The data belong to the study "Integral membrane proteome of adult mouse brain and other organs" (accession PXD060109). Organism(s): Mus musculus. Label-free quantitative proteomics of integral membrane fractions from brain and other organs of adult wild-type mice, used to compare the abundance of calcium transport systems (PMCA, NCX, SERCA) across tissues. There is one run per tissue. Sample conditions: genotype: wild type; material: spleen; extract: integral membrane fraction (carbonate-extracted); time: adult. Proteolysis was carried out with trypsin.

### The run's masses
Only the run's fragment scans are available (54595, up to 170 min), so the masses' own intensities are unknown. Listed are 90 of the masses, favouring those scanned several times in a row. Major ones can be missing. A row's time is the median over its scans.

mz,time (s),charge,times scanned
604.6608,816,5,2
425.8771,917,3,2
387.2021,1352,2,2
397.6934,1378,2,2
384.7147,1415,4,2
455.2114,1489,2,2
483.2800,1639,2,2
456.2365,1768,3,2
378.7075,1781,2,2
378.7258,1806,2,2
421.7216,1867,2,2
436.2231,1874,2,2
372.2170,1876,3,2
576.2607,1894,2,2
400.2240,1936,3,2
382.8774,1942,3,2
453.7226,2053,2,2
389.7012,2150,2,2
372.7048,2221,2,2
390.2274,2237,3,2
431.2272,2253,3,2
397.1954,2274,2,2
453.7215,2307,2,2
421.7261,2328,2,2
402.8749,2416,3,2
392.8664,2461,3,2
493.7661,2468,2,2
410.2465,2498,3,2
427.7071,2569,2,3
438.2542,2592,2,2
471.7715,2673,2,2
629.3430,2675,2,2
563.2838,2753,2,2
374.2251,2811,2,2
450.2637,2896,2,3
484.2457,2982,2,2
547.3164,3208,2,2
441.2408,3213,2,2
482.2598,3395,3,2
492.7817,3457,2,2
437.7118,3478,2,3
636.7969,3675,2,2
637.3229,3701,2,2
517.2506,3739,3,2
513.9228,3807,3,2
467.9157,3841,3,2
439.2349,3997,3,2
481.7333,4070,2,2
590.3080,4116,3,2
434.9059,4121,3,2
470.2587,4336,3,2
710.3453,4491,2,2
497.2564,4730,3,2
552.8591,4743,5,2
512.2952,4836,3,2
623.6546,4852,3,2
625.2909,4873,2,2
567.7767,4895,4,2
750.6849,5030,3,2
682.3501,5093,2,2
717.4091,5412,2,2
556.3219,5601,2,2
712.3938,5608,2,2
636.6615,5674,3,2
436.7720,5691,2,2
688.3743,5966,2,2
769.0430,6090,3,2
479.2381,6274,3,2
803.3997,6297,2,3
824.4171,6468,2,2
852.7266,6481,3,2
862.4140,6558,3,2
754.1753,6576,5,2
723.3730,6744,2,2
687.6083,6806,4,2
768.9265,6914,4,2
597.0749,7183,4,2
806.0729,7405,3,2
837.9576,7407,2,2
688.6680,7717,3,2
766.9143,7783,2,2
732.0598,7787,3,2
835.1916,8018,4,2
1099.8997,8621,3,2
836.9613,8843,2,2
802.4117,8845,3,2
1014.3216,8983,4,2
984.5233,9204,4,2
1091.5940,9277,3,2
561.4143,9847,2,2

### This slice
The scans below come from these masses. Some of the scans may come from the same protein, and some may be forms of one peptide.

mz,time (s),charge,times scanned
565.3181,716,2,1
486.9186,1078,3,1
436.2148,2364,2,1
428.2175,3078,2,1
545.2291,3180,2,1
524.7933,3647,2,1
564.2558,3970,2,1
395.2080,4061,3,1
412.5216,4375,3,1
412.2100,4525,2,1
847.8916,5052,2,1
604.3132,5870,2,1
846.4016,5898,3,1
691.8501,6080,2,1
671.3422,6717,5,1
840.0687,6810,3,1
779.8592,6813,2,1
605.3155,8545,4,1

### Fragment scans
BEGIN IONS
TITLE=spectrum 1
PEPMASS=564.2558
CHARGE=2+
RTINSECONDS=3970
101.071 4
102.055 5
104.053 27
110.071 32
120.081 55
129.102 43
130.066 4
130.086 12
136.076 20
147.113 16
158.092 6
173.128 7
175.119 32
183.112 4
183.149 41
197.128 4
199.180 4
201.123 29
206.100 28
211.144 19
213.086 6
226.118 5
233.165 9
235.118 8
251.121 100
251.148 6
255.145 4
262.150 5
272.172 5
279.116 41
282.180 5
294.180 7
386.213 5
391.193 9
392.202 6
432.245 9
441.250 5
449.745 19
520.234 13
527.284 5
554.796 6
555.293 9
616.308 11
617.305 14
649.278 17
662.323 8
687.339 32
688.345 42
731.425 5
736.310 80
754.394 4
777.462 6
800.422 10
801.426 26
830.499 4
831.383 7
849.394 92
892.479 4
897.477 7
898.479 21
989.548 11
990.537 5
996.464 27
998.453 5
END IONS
Explained peaks: 175.119 = y1; 391.193 = y3; 520.234 = y4; 649.278 = y5; 736.310 = y6; 849.394 = y7; 996.464 = y8; 279.116 = b2; 392.202 = b3; 158.092 = y1-17; 831.383 = y7-18; 251.121 = a2; 173.128 = LS-28 internal; 183.112 = LS-18 internal; 201.123 = LS internal; 102.055 = imm E; 104.053 = imm M; 120.081 = imm F
What it could be:
- MFLSEESER [99%]

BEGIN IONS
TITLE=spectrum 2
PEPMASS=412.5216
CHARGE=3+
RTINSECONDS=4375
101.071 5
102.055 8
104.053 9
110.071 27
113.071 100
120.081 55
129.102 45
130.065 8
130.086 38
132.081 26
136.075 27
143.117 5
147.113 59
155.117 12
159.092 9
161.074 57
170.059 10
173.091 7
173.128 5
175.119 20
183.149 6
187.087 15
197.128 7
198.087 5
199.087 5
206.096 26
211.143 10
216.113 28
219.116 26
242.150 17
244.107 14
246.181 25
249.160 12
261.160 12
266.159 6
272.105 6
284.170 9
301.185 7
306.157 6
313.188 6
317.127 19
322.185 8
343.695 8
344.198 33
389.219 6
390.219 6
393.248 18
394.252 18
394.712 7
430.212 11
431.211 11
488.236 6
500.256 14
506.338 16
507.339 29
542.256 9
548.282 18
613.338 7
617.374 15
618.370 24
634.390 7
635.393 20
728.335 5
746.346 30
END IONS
Explained peaks: 147.113 = y1; 284.170 = y2; 542.256 = y4; 746.346 = y6; 244.107 = b2; 129.102 = y1-18; 130.086 = y1-17; 266.159 = y2-18; 728.335 = y6-18; 216.113 = a2; 102.055 = imm E; 104.053 = imm M; 110.071 = imm H; 120.081 = imm F; 159.092 = imm W
What it could be:
- GWM[+15.9949]VGFEEHK [99%]

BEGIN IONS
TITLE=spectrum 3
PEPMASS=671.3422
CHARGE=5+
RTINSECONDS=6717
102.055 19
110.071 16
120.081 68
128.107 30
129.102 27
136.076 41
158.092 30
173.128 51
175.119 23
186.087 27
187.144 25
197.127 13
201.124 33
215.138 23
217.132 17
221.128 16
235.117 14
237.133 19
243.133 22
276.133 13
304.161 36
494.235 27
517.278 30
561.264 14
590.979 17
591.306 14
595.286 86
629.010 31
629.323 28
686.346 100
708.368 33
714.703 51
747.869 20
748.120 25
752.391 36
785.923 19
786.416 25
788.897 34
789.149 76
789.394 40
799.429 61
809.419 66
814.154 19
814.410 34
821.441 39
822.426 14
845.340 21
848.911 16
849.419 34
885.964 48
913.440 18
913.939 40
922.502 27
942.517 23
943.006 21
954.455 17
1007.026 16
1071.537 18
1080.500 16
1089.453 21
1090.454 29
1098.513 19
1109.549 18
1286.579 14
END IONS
Explained peaks: 175.119 = y1; 304.161 = y2; 629.323 = y5; 686.346 = y6; 799.429 = y7; 517.278 = y9^2; 785.923 = y14^2; 821.441 = y15^2; 885.964 = y16^2; 590.979 = y16^3; 1007.026 = y18^2; 714.703 = y19^3; 752.391 = y20^3; 201.124 = b2; 1098.513 = b9; 158.092 = y1-17; 1080.500 = b9-18; 173.128 = a2; 187.144 = TI-28 internal; 197.127 = PV internal; 215.138 = TI internal; 235.117 = PH internal; 243.133 = IE internal; 276.133 = FQ internal; 102.055 = imm E; 110.071 = imm H; 120.081 = imm F; 136.076 = imm Y
What it could be:
- VTFQDKDYTIEEIEAGRLPNPHLGPVEER [99%]

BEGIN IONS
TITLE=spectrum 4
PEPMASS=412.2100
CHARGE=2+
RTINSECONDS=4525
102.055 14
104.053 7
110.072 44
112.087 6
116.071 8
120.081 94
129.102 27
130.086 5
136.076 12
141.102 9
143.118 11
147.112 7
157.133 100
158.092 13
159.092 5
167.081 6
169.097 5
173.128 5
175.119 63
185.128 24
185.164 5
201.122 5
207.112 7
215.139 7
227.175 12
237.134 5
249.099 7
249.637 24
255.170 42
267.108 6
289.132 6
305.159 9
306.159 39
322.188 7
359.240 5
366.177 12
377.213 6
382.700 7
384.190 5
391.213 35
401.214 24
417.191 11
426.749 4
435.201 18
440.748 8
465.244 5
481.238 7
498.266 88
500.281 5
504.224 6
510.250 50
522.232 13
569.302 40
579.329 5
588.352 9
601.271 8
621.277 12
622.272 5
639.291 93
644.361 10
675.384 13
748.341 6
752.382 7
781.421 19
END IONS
Explained peaks: 175.119 = y1; 322.188 = y2; 510.250 = y4; 639.291 = y5; 752.382 = y6; 185.128 = b2; 158.092 = y1-17; 305.159 = y2-17; 621.277 = y5-18; 157.133 = a2; 102.055 = imm E; 104.053 = imm M; 112.087 = imm R-17; 120.081 = imm F
What it could be:
- ALEGMFR [99%]

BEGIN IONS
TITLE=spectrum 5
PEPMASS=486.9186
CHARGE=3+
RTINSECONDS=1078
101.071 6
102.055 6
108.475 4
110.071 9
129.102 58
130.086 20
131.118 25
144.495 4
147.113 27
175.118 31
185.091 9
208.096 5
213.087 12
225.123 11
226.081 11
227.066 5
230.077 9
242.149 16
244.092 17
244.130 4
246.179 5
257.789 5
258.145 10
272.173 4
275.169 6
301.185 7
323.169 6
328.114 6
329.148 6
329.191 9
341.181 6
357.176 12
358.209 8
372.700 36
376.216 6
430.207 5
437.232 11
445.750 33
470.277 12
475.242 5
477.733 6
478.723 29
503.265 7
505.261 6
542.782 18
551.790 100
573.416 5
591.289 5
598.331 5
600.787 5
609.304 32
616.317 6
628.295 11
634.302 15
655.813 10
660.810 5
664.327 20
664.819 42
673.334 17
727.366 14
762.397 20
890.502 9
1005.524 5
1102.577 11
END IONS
Explained peaks: 147.113 = y1; 275.169 = y2; 376.216 = y3; 505.261 = y4; 634.302 = y5; 762.397 = y6; 890.502 = y7; 445.750 = y7^2; 1005.524 = y8; 503.265 = y8^2; 1102.577 = y9; 551.790 = y9^2; 609.304 = y10^2; 673.334 = y11^2; 242.149 = b2; 357.176 = b3; 129.102 = y1-18; 130.086 = y1-17; 258.145 = y2-17; 358.209 = y3-18; 244.130 = y4-18^2; 372.700 = y6-18^2; 437.232 = y7-17^2; 542.782 = y9-18^2; 600.787 = y10-17^2; 664.327 = y11-18^2; 664.819 = y11-17^2; 225.123 = b2-17; 185.091 = DP-28 internal; 213.087 = DP internal; 244.092 = QD internal; 328.114 = DPD internal; 341.181 = PDK internal; 727.366 = PDKKEE internal; 101.071 = imm Q; 102.055 = imm E
What it could be:
- IQDPDKKEETQK [99%]

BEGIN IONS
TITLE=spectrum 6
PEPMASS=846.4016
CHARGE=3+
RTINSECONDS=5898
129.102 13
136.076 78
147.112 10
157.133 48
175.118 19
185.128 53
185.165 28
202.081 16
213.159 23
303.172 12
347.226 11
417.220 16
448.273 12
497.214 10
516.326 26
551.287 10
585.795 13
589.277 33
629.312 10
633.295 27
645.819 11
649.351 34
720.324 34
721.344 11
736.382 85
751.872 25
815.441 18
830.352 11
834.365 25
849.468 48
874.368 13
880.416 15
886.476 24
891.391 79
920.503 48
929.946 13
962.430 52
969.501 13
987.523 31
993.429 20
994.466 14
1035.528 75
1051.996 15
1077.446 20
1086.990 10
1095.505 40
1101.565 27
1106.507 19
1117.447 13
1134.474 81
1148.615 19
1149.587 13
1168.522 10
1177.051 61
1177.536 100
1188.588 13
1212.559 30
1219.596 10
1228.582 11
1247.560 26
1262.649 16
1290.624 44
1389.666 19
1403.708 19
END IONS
Explained peaks: 175.118 = y1; 303.172 = y2; 417.220 = y3; 633.295 = y5; 720.324 = y6; 834.365 = y7; 891.391 = y8; 962.430 = y9; 1077.446 = y10; 1134.474 = y11; 1247.560 = y12; 880.416 = y16^2; 929.946 = y17^2; 994.466 = y18^2; 1051.996 = y19^2; 1095.505 = y20^2; 1177.051 = y21^2; 1212.559 = y22^2; 185.128 = b2; 1177.536 = b10; 589.277 = b10^2; 1290.624 = b11; 645.819 = b11^2; 1403.708 = b12; 874.368 = y8-17; 1117.447 = y11-17; 1086.990 = y20-17^2; 1168.522 = y21-17^2; 157.133 = a2; 202.081 = NS internal; 136.076 = imm Y
What it could be:
- IAYSDEVRNELLGDAGNSSENQR [99%]
Another precursor seems to contribute: VLFRPSDATNSSNLDALSSNTSLK (3+, m/z 846.43): 147.112 = y1; 213.159 = b2; 347.226 = y3; 448.273 = y4; 516.326 = b4; 649.351 = y6; 736.382 = y7; 815.441 = b7; 849.468 = y8; 886.476 = b8; 920.503 = y9; 987.523 = b9; 1035.528 = y10; 1101.565 = b10; 1148.615 = y11; 1262.649 = y12; 1389.666 = b13

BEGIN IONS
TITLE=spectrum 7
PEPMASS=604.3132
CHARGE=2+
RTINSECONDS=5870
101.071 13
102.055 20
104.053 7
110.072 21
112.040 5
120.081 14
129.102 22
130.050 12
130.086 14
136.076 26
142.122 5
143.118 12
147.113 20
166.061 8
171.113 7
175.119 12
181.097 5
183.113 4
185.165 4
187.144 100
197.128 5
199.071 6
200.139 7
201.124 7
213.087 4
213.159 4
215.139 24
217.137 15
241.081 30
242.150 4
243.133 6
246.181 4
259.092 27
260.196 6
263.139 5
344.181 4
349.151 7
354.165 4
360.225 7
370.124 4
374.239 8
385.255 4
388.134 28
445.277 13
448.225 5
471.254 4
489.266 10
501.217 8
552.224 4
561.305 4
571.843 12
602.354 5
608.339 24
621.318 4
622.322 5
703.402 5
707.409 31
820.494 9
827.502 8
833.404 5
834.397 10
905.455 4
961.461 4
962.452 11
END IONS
Explained peaks: 147.113 = y1; 260.196 = y2; 374.239 = y3; 445.277 = y4; 608.339 = y5; 707.409 = y6; 820.494 = y7; 130.050 = b1; 259.092 = b2; 388.134 = b3; 501.217 = b4; 129.102 = y1-18; 130.086 = y1-17; 241.081 = b2-18; 370.124 = b3-18; 102.055 = a1; 349.151 = YAN internal; 136.076 = imm Y
What it could be:
- [+42.0106]-SEEIVYANLK [99%]

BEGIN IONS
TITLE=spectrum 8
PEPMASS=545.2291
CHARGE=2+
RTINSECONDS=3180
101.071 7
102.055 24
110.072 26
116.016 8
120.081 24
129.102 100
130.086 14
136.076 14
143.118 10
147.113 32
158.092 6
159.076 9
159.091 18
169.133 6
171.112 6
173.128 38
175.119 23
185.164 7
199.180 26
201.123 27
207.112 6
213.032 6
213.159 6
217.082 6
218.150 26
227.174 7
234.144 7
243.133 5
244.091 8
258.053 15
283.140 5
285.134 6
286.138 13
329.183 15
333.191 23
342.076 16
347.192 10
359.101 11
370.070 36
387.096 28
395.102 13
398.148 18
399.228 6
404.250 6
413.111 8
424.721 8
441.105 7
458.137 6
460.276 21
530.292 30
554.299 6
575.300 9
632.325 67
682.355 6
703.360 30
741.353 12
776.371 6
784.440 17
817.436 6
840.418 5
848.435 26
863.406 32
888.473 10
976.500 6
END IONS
Explained peaks: 147.113 = y1; 218.150 = y2; 347.192 = y3; 460.276 = y4; 575.300 = y5; 632.325 = y6; 703.360 = y7; 258.053 = b2; 387.096 = b3; 458.137 = b4; 129.102 = y1-18; 130.086 = y1-17; 201.123 = y2-17; 329.183 = y3-18; 370.070 = b3-17; 441.105 = b4-17; 359.101 = a3; 244.091 = AGD internal; 286.138 = GDI internal; 102.055 = imm E
What it could be:
- C[+57.0215]N[-17.0265]EAGDIEAK [75%]
- something else [25%]

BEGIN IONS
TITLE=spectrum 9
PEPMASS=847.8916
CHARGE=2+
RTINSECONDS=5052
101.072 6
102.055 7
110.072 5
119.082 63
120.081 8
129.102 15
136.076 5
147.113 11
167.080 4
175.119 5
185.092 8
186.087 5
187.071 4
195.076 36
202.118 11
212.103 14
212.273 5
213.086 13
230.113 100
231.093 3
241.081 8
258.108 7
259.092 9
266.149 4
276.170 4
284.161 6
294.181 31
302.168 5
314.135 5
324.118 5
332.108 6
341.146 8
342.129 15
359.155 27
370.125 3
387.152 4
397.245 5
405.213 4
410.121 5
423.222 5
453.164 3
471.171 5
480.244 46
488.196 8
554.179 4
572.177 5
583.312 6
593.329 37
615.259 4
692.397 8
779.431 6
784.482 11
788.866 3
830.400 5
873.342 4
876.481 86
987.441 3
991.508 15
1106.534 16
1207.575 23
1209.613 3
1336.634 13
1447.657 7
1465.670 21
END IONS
Explained peaks: 147.113 = y1; 294.181 = y2; 423.222 = y3; 480.244 = y4; 593.329 = y5; 692.397 = y6; 779.431 = y7; 876.481 = y8; 991.508 = y9; 1106.534 = y10; 1207.575 = y11; 1336.634 = y12; 1465.670 = y13; 230.113 = b2; 359.155 = b3; 488.196 = b4; 129.102 = y1-18; 276.170 = y2-18; 405.213 = y3-18; 1447.657 = y13-18; 212.103 = b2-18; 213.086 = b2-17; 341.146 = b3-18; 342.129 = b3-17; 471.171 = b4-17; 202.118 = a2; 167.080 = PS-18 internal; 185.092 = PS internal; 187.071 = GE internal; 241.081 = EE-18 internal; 258.108 = QE internal; 259.092 = EE internal; 266.149 = PSV-18 internal; 284.161 = PSV internal; 332.108 = TDD internal; 387.152 = QEE internal; 397.245 = PSVI internal; 583.312 = PSVIGE internal; 101.072 = imm Q; 102.055 = imm E; 120.081 = imm F
What it could be:
- TQEETDDPSVIGEFK [99%]

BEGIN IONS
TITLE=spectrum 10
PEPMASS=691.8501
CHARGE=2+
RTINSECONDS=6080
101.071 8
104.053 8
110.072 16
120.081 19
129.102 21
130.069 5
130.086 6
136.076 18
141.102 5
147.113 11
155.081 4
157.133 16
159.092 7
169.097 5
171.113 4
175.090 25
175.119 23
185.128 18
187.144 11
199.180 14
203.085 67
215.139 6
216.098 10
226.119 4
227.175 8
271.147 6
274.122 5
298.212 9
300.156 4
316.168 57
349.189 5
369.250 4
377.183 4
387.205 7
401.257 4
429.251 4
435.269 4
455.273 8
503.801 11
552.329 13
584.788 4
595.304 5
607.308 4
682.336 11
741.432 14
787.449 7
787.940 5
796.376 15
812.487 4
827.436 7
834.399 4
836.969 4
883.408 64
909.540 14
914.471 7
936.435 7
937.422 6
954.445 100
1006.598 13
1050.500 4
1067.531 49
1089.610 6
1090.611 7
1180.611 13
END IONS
Explained peaks: 175.119 = y1; 435.269 = y3; 595.304 = y4; 682.336 = y5; 796.376 = y6; 883.408 = y7; 954.445 = y8; 1067.531 = y9; 1180.611 = y10; 203.085 = b2; 316.168 = b3; 429.251 = b4; 936.435 = y8-18; 937.422 = y8-17; 1050.500 = y9-17; 175.090 = a2; 401.257 = a4; 157.133 = AL-28 internal; 185.128 = AL internal; 199.180 = LL-28 internal; 227.175 = LL internal; 298.212 = ALL internal; 369.250 = ALLA internal; 104.053 = imm M; 120.081 = imm F
What it could be:
- MALLASNSC[+57.0215]FIR [99%]

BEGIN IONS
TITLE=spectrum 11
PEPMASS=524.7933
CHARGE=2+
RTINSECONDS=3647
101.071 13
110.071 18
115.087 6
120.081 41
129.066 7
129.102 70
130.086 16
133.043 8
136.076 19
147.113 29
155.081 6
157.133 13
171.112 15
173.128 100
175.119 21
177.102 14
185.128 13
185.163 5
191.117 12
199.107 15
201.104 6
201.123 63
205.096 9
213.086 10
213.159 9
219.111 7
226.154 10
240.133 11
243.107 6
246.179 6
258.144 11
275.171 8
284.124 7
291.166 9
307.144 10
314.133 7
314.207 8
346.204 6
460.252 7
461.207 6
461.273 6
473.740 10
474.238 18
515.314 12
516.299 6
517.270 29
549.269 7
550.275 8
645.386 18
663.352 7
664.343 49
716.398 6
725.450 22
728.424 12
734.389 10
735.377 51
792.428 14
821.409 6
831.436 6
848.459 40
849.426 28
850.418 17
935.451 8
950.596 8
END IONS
Explained peaks: 147.113 = y1; 275.171 = y2; 460.252 = y4; 517.270 = y5; 664.343 = y6; 735.377 = y7; 848.459 = y8; 201.123 = b2; 314.207 = b3; 129.102 = y1-18; 130.086 = y1-17; 258.144 = y2-17; 831.436 = y8-17; 173.128 = a2; 157.133 = IA-28 internal; 177.102 = FG-28 internal; 185.128 = IA internal; 185.163 = VI-28 internal; 191.117 = AF-28 internal; 205.096 = FG internal; 213.159 = VI internal; 219.111 = AF internal; 243.107 = GGQ internal; 101.071 = imm Q; 120.081 = imm F
What it could be:
- TVIAFGGQQK [99%]

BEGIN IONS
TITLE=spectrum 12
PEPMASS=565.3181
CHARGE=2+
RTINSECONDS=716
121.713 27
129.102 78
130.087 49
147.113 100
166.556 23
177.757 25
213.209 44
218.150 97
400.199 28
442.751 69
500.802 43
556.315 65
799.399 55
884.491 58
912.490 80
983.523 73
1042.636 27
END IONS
Explained peaks: none made
What it could be: no reliable match

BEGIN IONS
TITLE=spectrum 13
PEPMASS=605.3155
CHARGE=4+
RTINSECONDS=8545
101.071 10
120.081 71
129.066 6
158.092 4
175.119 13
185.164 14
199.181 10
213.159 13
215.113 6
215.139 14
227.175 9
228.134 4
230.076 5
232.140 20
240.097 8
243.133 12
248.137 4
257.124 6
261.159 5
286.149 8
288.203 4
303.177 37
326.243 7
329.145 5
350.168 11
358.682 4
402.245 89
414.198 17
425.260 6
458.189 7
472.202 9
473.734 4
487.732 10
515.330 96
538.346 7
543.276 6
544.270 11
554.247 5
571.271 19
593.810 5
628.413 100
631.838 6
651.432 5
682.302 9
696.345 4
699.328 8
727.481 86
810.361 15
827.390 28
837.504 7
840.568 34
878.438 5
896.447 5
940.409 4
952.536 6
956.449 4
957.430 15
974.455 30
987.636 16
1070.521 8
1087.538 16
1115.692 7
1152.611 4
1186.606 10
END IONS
Explained peaks: 175.119 = y1; 288.203 = y2; 425.260 = y3; 538.346 = y4; 651.432 = y5; 837.504 = y6; 952.536 = y7; 1152.611 = y9; 896.447 = b9; 158.092 = y1-17; 631.838 = y10-18^2; 878.438 = b9-18; 101.071 = imm Q
What it could be:
- LGHSELSTALEQAEDWLLHLR [90%]
Another precursor seems to contribute: IEDNVQQFLVLLVAGR (3+, m/z 605.34): 232.140 = y2; 243.133 = b2; 303.177 = y3; 402.245 = y4; 472.202 = b4; 515.330 = y5; 571.271 = b5; 628.413 = y6; 699.328 = b6; 727.481 = y7; 827.390 = b7; 840.568 = y8; 974.455 = b8; 987.636 = y9; 1087.538 = b9; 1115.692 = y10; 1186.606 = b10

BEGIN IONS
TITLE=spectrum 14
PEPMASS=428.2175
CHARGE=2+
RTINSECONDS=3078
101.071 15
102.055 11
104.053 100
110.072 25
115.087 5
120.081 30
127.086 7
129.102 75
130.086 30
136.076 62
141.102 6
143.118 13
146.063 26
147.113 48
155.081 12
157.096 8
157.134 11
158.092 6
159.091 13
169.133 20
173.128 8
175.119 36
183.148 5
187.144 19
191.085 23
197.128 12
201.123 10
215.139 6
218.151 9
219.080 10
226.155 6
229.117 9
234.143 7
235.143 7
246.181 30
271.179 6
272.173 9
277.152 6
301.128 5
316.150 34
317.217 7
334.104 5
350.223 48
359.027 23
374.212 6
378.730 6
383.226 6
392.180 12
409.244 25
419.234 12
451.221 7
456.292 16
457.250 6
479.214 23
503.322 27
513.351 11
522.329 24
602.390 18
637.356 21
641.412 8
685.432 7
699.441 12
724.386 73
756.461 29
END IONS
Explained peaks: 147.113 = y1; 246.181 = y2; 409.244 = y3; 522.329 = y4; 637.356 = y5; 724.386 = y6; 219.080 = b2; 334.104 = b3; 129.102 = y1-18; 130.086 = y1-17; 191.085 = a2; 316.150 = SDI internal; 392.180 = DIY internal; 479.214 = SDIY internal; 104.053 = imm M; 136.076 = imm Y
What it could be:
- MSDIYVK [99%]

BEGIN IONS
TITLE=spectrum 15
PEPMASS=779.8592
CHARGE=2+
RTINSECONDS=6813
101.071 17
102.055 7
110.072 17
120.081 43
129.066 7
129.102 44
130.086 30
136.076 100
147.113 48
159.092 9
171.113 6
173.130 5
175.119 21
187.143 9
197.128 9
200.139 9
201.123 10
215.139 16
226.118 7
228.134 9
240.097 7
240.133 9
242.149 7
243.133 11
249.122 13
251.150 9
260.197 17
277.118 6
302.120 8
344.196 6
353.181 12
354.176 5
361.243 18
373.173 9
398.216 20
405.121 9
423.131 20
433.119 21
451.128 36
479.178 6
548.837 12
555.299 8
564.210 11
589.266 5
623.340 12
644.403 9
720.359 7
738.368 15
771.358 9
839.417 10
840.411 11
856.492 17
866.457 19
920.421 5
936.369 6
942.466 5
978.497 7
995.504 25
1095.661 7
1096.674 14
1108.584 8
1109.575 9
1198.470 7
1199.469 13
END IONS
Explained peaks: 147.113 = y1; 260.197 = y2; 361.243 = y3; 623.340 = y5; 738.368 = y6; 866.457 = y7; 995.504 = y8; 1108.584 = y9; 451.128 = b4; 564.210 = b5; 936.369 = b8; 1198.470 = b10; 129.102 = y1-18; 130.086 = y1-17; 720.359 = y6-18; 433.119 = b4-18; 423.131 = a4; 187.143 = TL-28 internal; 197.128 = TL-18 internal; 215.139 = TL internal; 243.133 = LE internal; 373.173 = EKD internal; 479.178 = DFDT internal; 102.055 = imm E; 120.081 = imm F; 136.076 = imm Y
What it could be:
- C[+39.9949]GSYLEKDFDTLK [70%]
- something else [30%]

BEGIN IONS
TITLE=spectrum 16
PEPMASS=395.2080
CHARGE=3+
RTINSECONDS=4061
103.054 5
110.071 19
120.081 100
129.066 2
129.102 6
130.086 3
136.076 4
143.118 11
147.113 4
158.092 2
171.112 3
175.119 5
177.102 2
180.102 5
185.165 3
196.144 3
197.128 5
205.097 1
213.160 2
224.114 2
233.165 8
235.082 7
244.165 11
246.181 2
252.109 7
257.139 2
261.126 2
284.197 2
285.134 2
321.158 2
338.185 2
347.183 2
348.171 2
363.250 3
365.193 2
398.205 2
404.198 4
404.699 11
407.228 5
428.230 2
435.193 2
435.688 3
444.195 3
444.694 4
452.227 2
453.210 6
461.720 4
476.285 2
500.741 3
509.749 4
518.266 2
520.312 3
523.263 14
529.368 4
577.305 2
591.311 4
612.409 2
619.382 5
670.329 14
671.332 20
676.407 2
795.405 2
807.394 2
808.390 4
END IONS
Explained peaks: 147.113 = y1; 476.285 = y4; 591.311 = y5; 795.405 = y7; 398.205 = y7^2; 129.102 = y1-18; 130.086 = y1-17; 428.230 = b4-18; 120.081 = imm F
What it could be:
- QIFGFDSNKK [90%]
Another precursor seems to contribute: FLNHFANYR (3+, m/z 394.53): 175.119 = y1; 338.185 = y2; 452.227 = y3; 523.263 = y4; 670.329 = y5; 807.394 = y6

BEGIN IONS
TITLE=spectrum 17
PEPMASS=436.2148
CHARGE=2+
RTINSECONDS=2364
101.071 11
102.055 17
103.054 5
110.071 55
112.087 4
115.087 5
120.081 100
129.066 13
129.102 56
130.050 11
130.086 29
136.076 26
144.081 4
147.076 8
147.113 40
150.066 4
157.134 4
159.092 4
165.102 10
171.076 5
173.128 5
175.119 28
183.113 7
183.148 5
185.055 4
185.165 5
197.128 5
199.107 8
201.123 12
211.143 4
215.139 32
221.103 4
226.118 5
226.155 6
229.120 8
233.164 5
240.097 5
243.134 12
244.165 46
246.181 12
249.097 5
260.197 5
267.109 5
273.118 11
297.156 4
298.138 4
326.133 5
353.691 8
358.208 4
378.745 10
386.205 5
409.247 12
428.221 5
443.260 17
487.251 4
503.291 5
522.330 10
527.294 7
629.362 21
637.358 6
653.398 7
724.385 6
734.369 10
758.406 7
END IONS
Against scan 14, the neutral mass is about 15.99 Da heavier. Shared peaks include that scan's y1, y2, y3, y4, y5 and y6.
Explained peaks: 147.113 = y1; 246.181 = y2; 409.247 = y3; 522.330 = y4; 637.358 = y5; 724.385 = y6; 129.102 = y1-18; 130.086 = y1-17; 353.691 = y6-18^2; 171.076 = b2-64; 136.076 = imm Y
What it could be:
- M[+15.9949]SDIYVK [99%]

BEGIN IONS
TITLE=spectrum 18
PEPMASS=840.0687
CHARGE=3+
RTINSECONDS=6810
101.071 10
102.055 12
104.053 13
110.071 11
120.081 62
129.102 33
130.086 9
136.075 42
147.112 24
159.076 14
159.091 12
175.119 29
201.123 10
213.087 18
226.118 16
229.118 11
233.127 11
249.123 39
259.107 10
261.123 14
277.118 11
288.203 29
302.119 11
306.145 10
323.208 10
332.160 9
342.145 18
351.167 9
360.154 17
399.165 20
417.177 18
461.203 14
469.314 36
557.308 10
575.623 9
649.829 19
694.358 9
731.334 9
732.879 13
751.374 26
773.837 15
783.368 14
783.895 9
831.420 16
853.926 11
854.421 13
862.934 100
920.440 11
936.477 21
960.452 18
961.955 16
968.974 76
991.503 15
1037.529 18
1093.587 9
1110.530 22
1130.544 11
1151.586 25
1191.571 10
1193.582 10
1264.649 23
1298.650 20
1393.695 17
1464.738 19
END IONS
Explained peaks: 175.119 = y1; 694.358 = y6; 751.374 = y7; 936.477 = y9; 1037.529 = y10; 1151.586 = y11; 1264.649 = y12; 1393.695 = y13; 1464.738 = y14; 732.879 = y14^2; 862.934 = y16^2; 920.440 = y17^2; 968.974 = y18^2; 277.118 = b2; 853.926 = y16-18^2; 854.421 = y16-17^2; 960.452 = y18-17^2; 259.107 = b2-18; 360.154 = b3-18; 417.177 = b4-18; 102.055 = a1; 249.123 = a2; 159.076 = TG internal; 213.087 = PD internal; 233.127 = PY-28 internal; 261.123 = PY internal; 306.145 = FTG internal; 332.160 = PYA internal; 461.203 = PYAE internal; 120.081 = imm F; 136.075 = imm Y
What it could be:
- EFTGFPDPYAELNTGKGEGVAYR [99%]

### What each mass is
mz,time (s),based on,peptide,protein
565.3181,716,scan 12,not assigned,-
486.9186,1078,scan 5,IQDPDKKEETQK,Clec12a
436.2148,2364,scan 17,M[+15.9949]SDIYVK,Dysf (or a close relative)
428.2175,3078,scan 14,MSDIYVK,Dysf (or a close relative)
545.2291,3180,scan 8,C[+57.0215]N[-17.0265]EAGDIEAK (uncertain),"Frg1, if the peptide is right"
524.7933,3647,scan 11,TVIAFGGQQK,Abcb1b
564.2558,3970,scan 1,MFLSEESER,Clec12a
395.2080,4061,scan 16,QIFGFDSNKK,Dysf
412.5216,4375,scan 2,GWM[+15.9949]VGFEEHK,Dysf
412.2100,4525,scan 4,ALEGMFR,Gpaa1
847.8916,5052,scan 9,TQEETDDPSVIGEFK,Dysf
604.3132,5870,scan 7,[+42.0106]-SEEIVYANLK,Clec12a
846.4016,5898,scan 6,IAYSDEVRNELLGDAGNSSENQR,Vti1a
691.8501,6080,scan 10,MALLASNSC[+57.0215]FIR,Frg1
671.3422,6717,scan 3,VTFQDKDYTIEEIEAGRLPNPHLGPVEER,Dysf
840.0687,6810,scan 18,EFTGFPDPYAELNTGKGEGVAYR,Dysf
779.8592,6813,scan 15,C[+39.9949]GSYLEKDFDTLK (uncertain),"Dysf, if the peptide is right"
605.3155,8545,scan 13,LGHSELSTALEQAEDWLLHLR,Dysf

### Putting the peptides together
- Scans 1, 5 and 7: 3 peptides of C-type lectin domain family 12 member A (Clec12a, Q504P2). These scans cover residues 2-23 and 207-215 of its 267 residues.
- Scans 2, 3, 9, 13, 14, 16, 17 and 18: 7 peptides of Dysferlin (Dysf, Q9ESD7). These scans cover residues 406-415, 533-555, 770-790, 1542-1556, 1731-1759 and 1845-1861 of its 2090 residues. 1 of the peptides could also come from a close relative. Scan 15 may belong here too.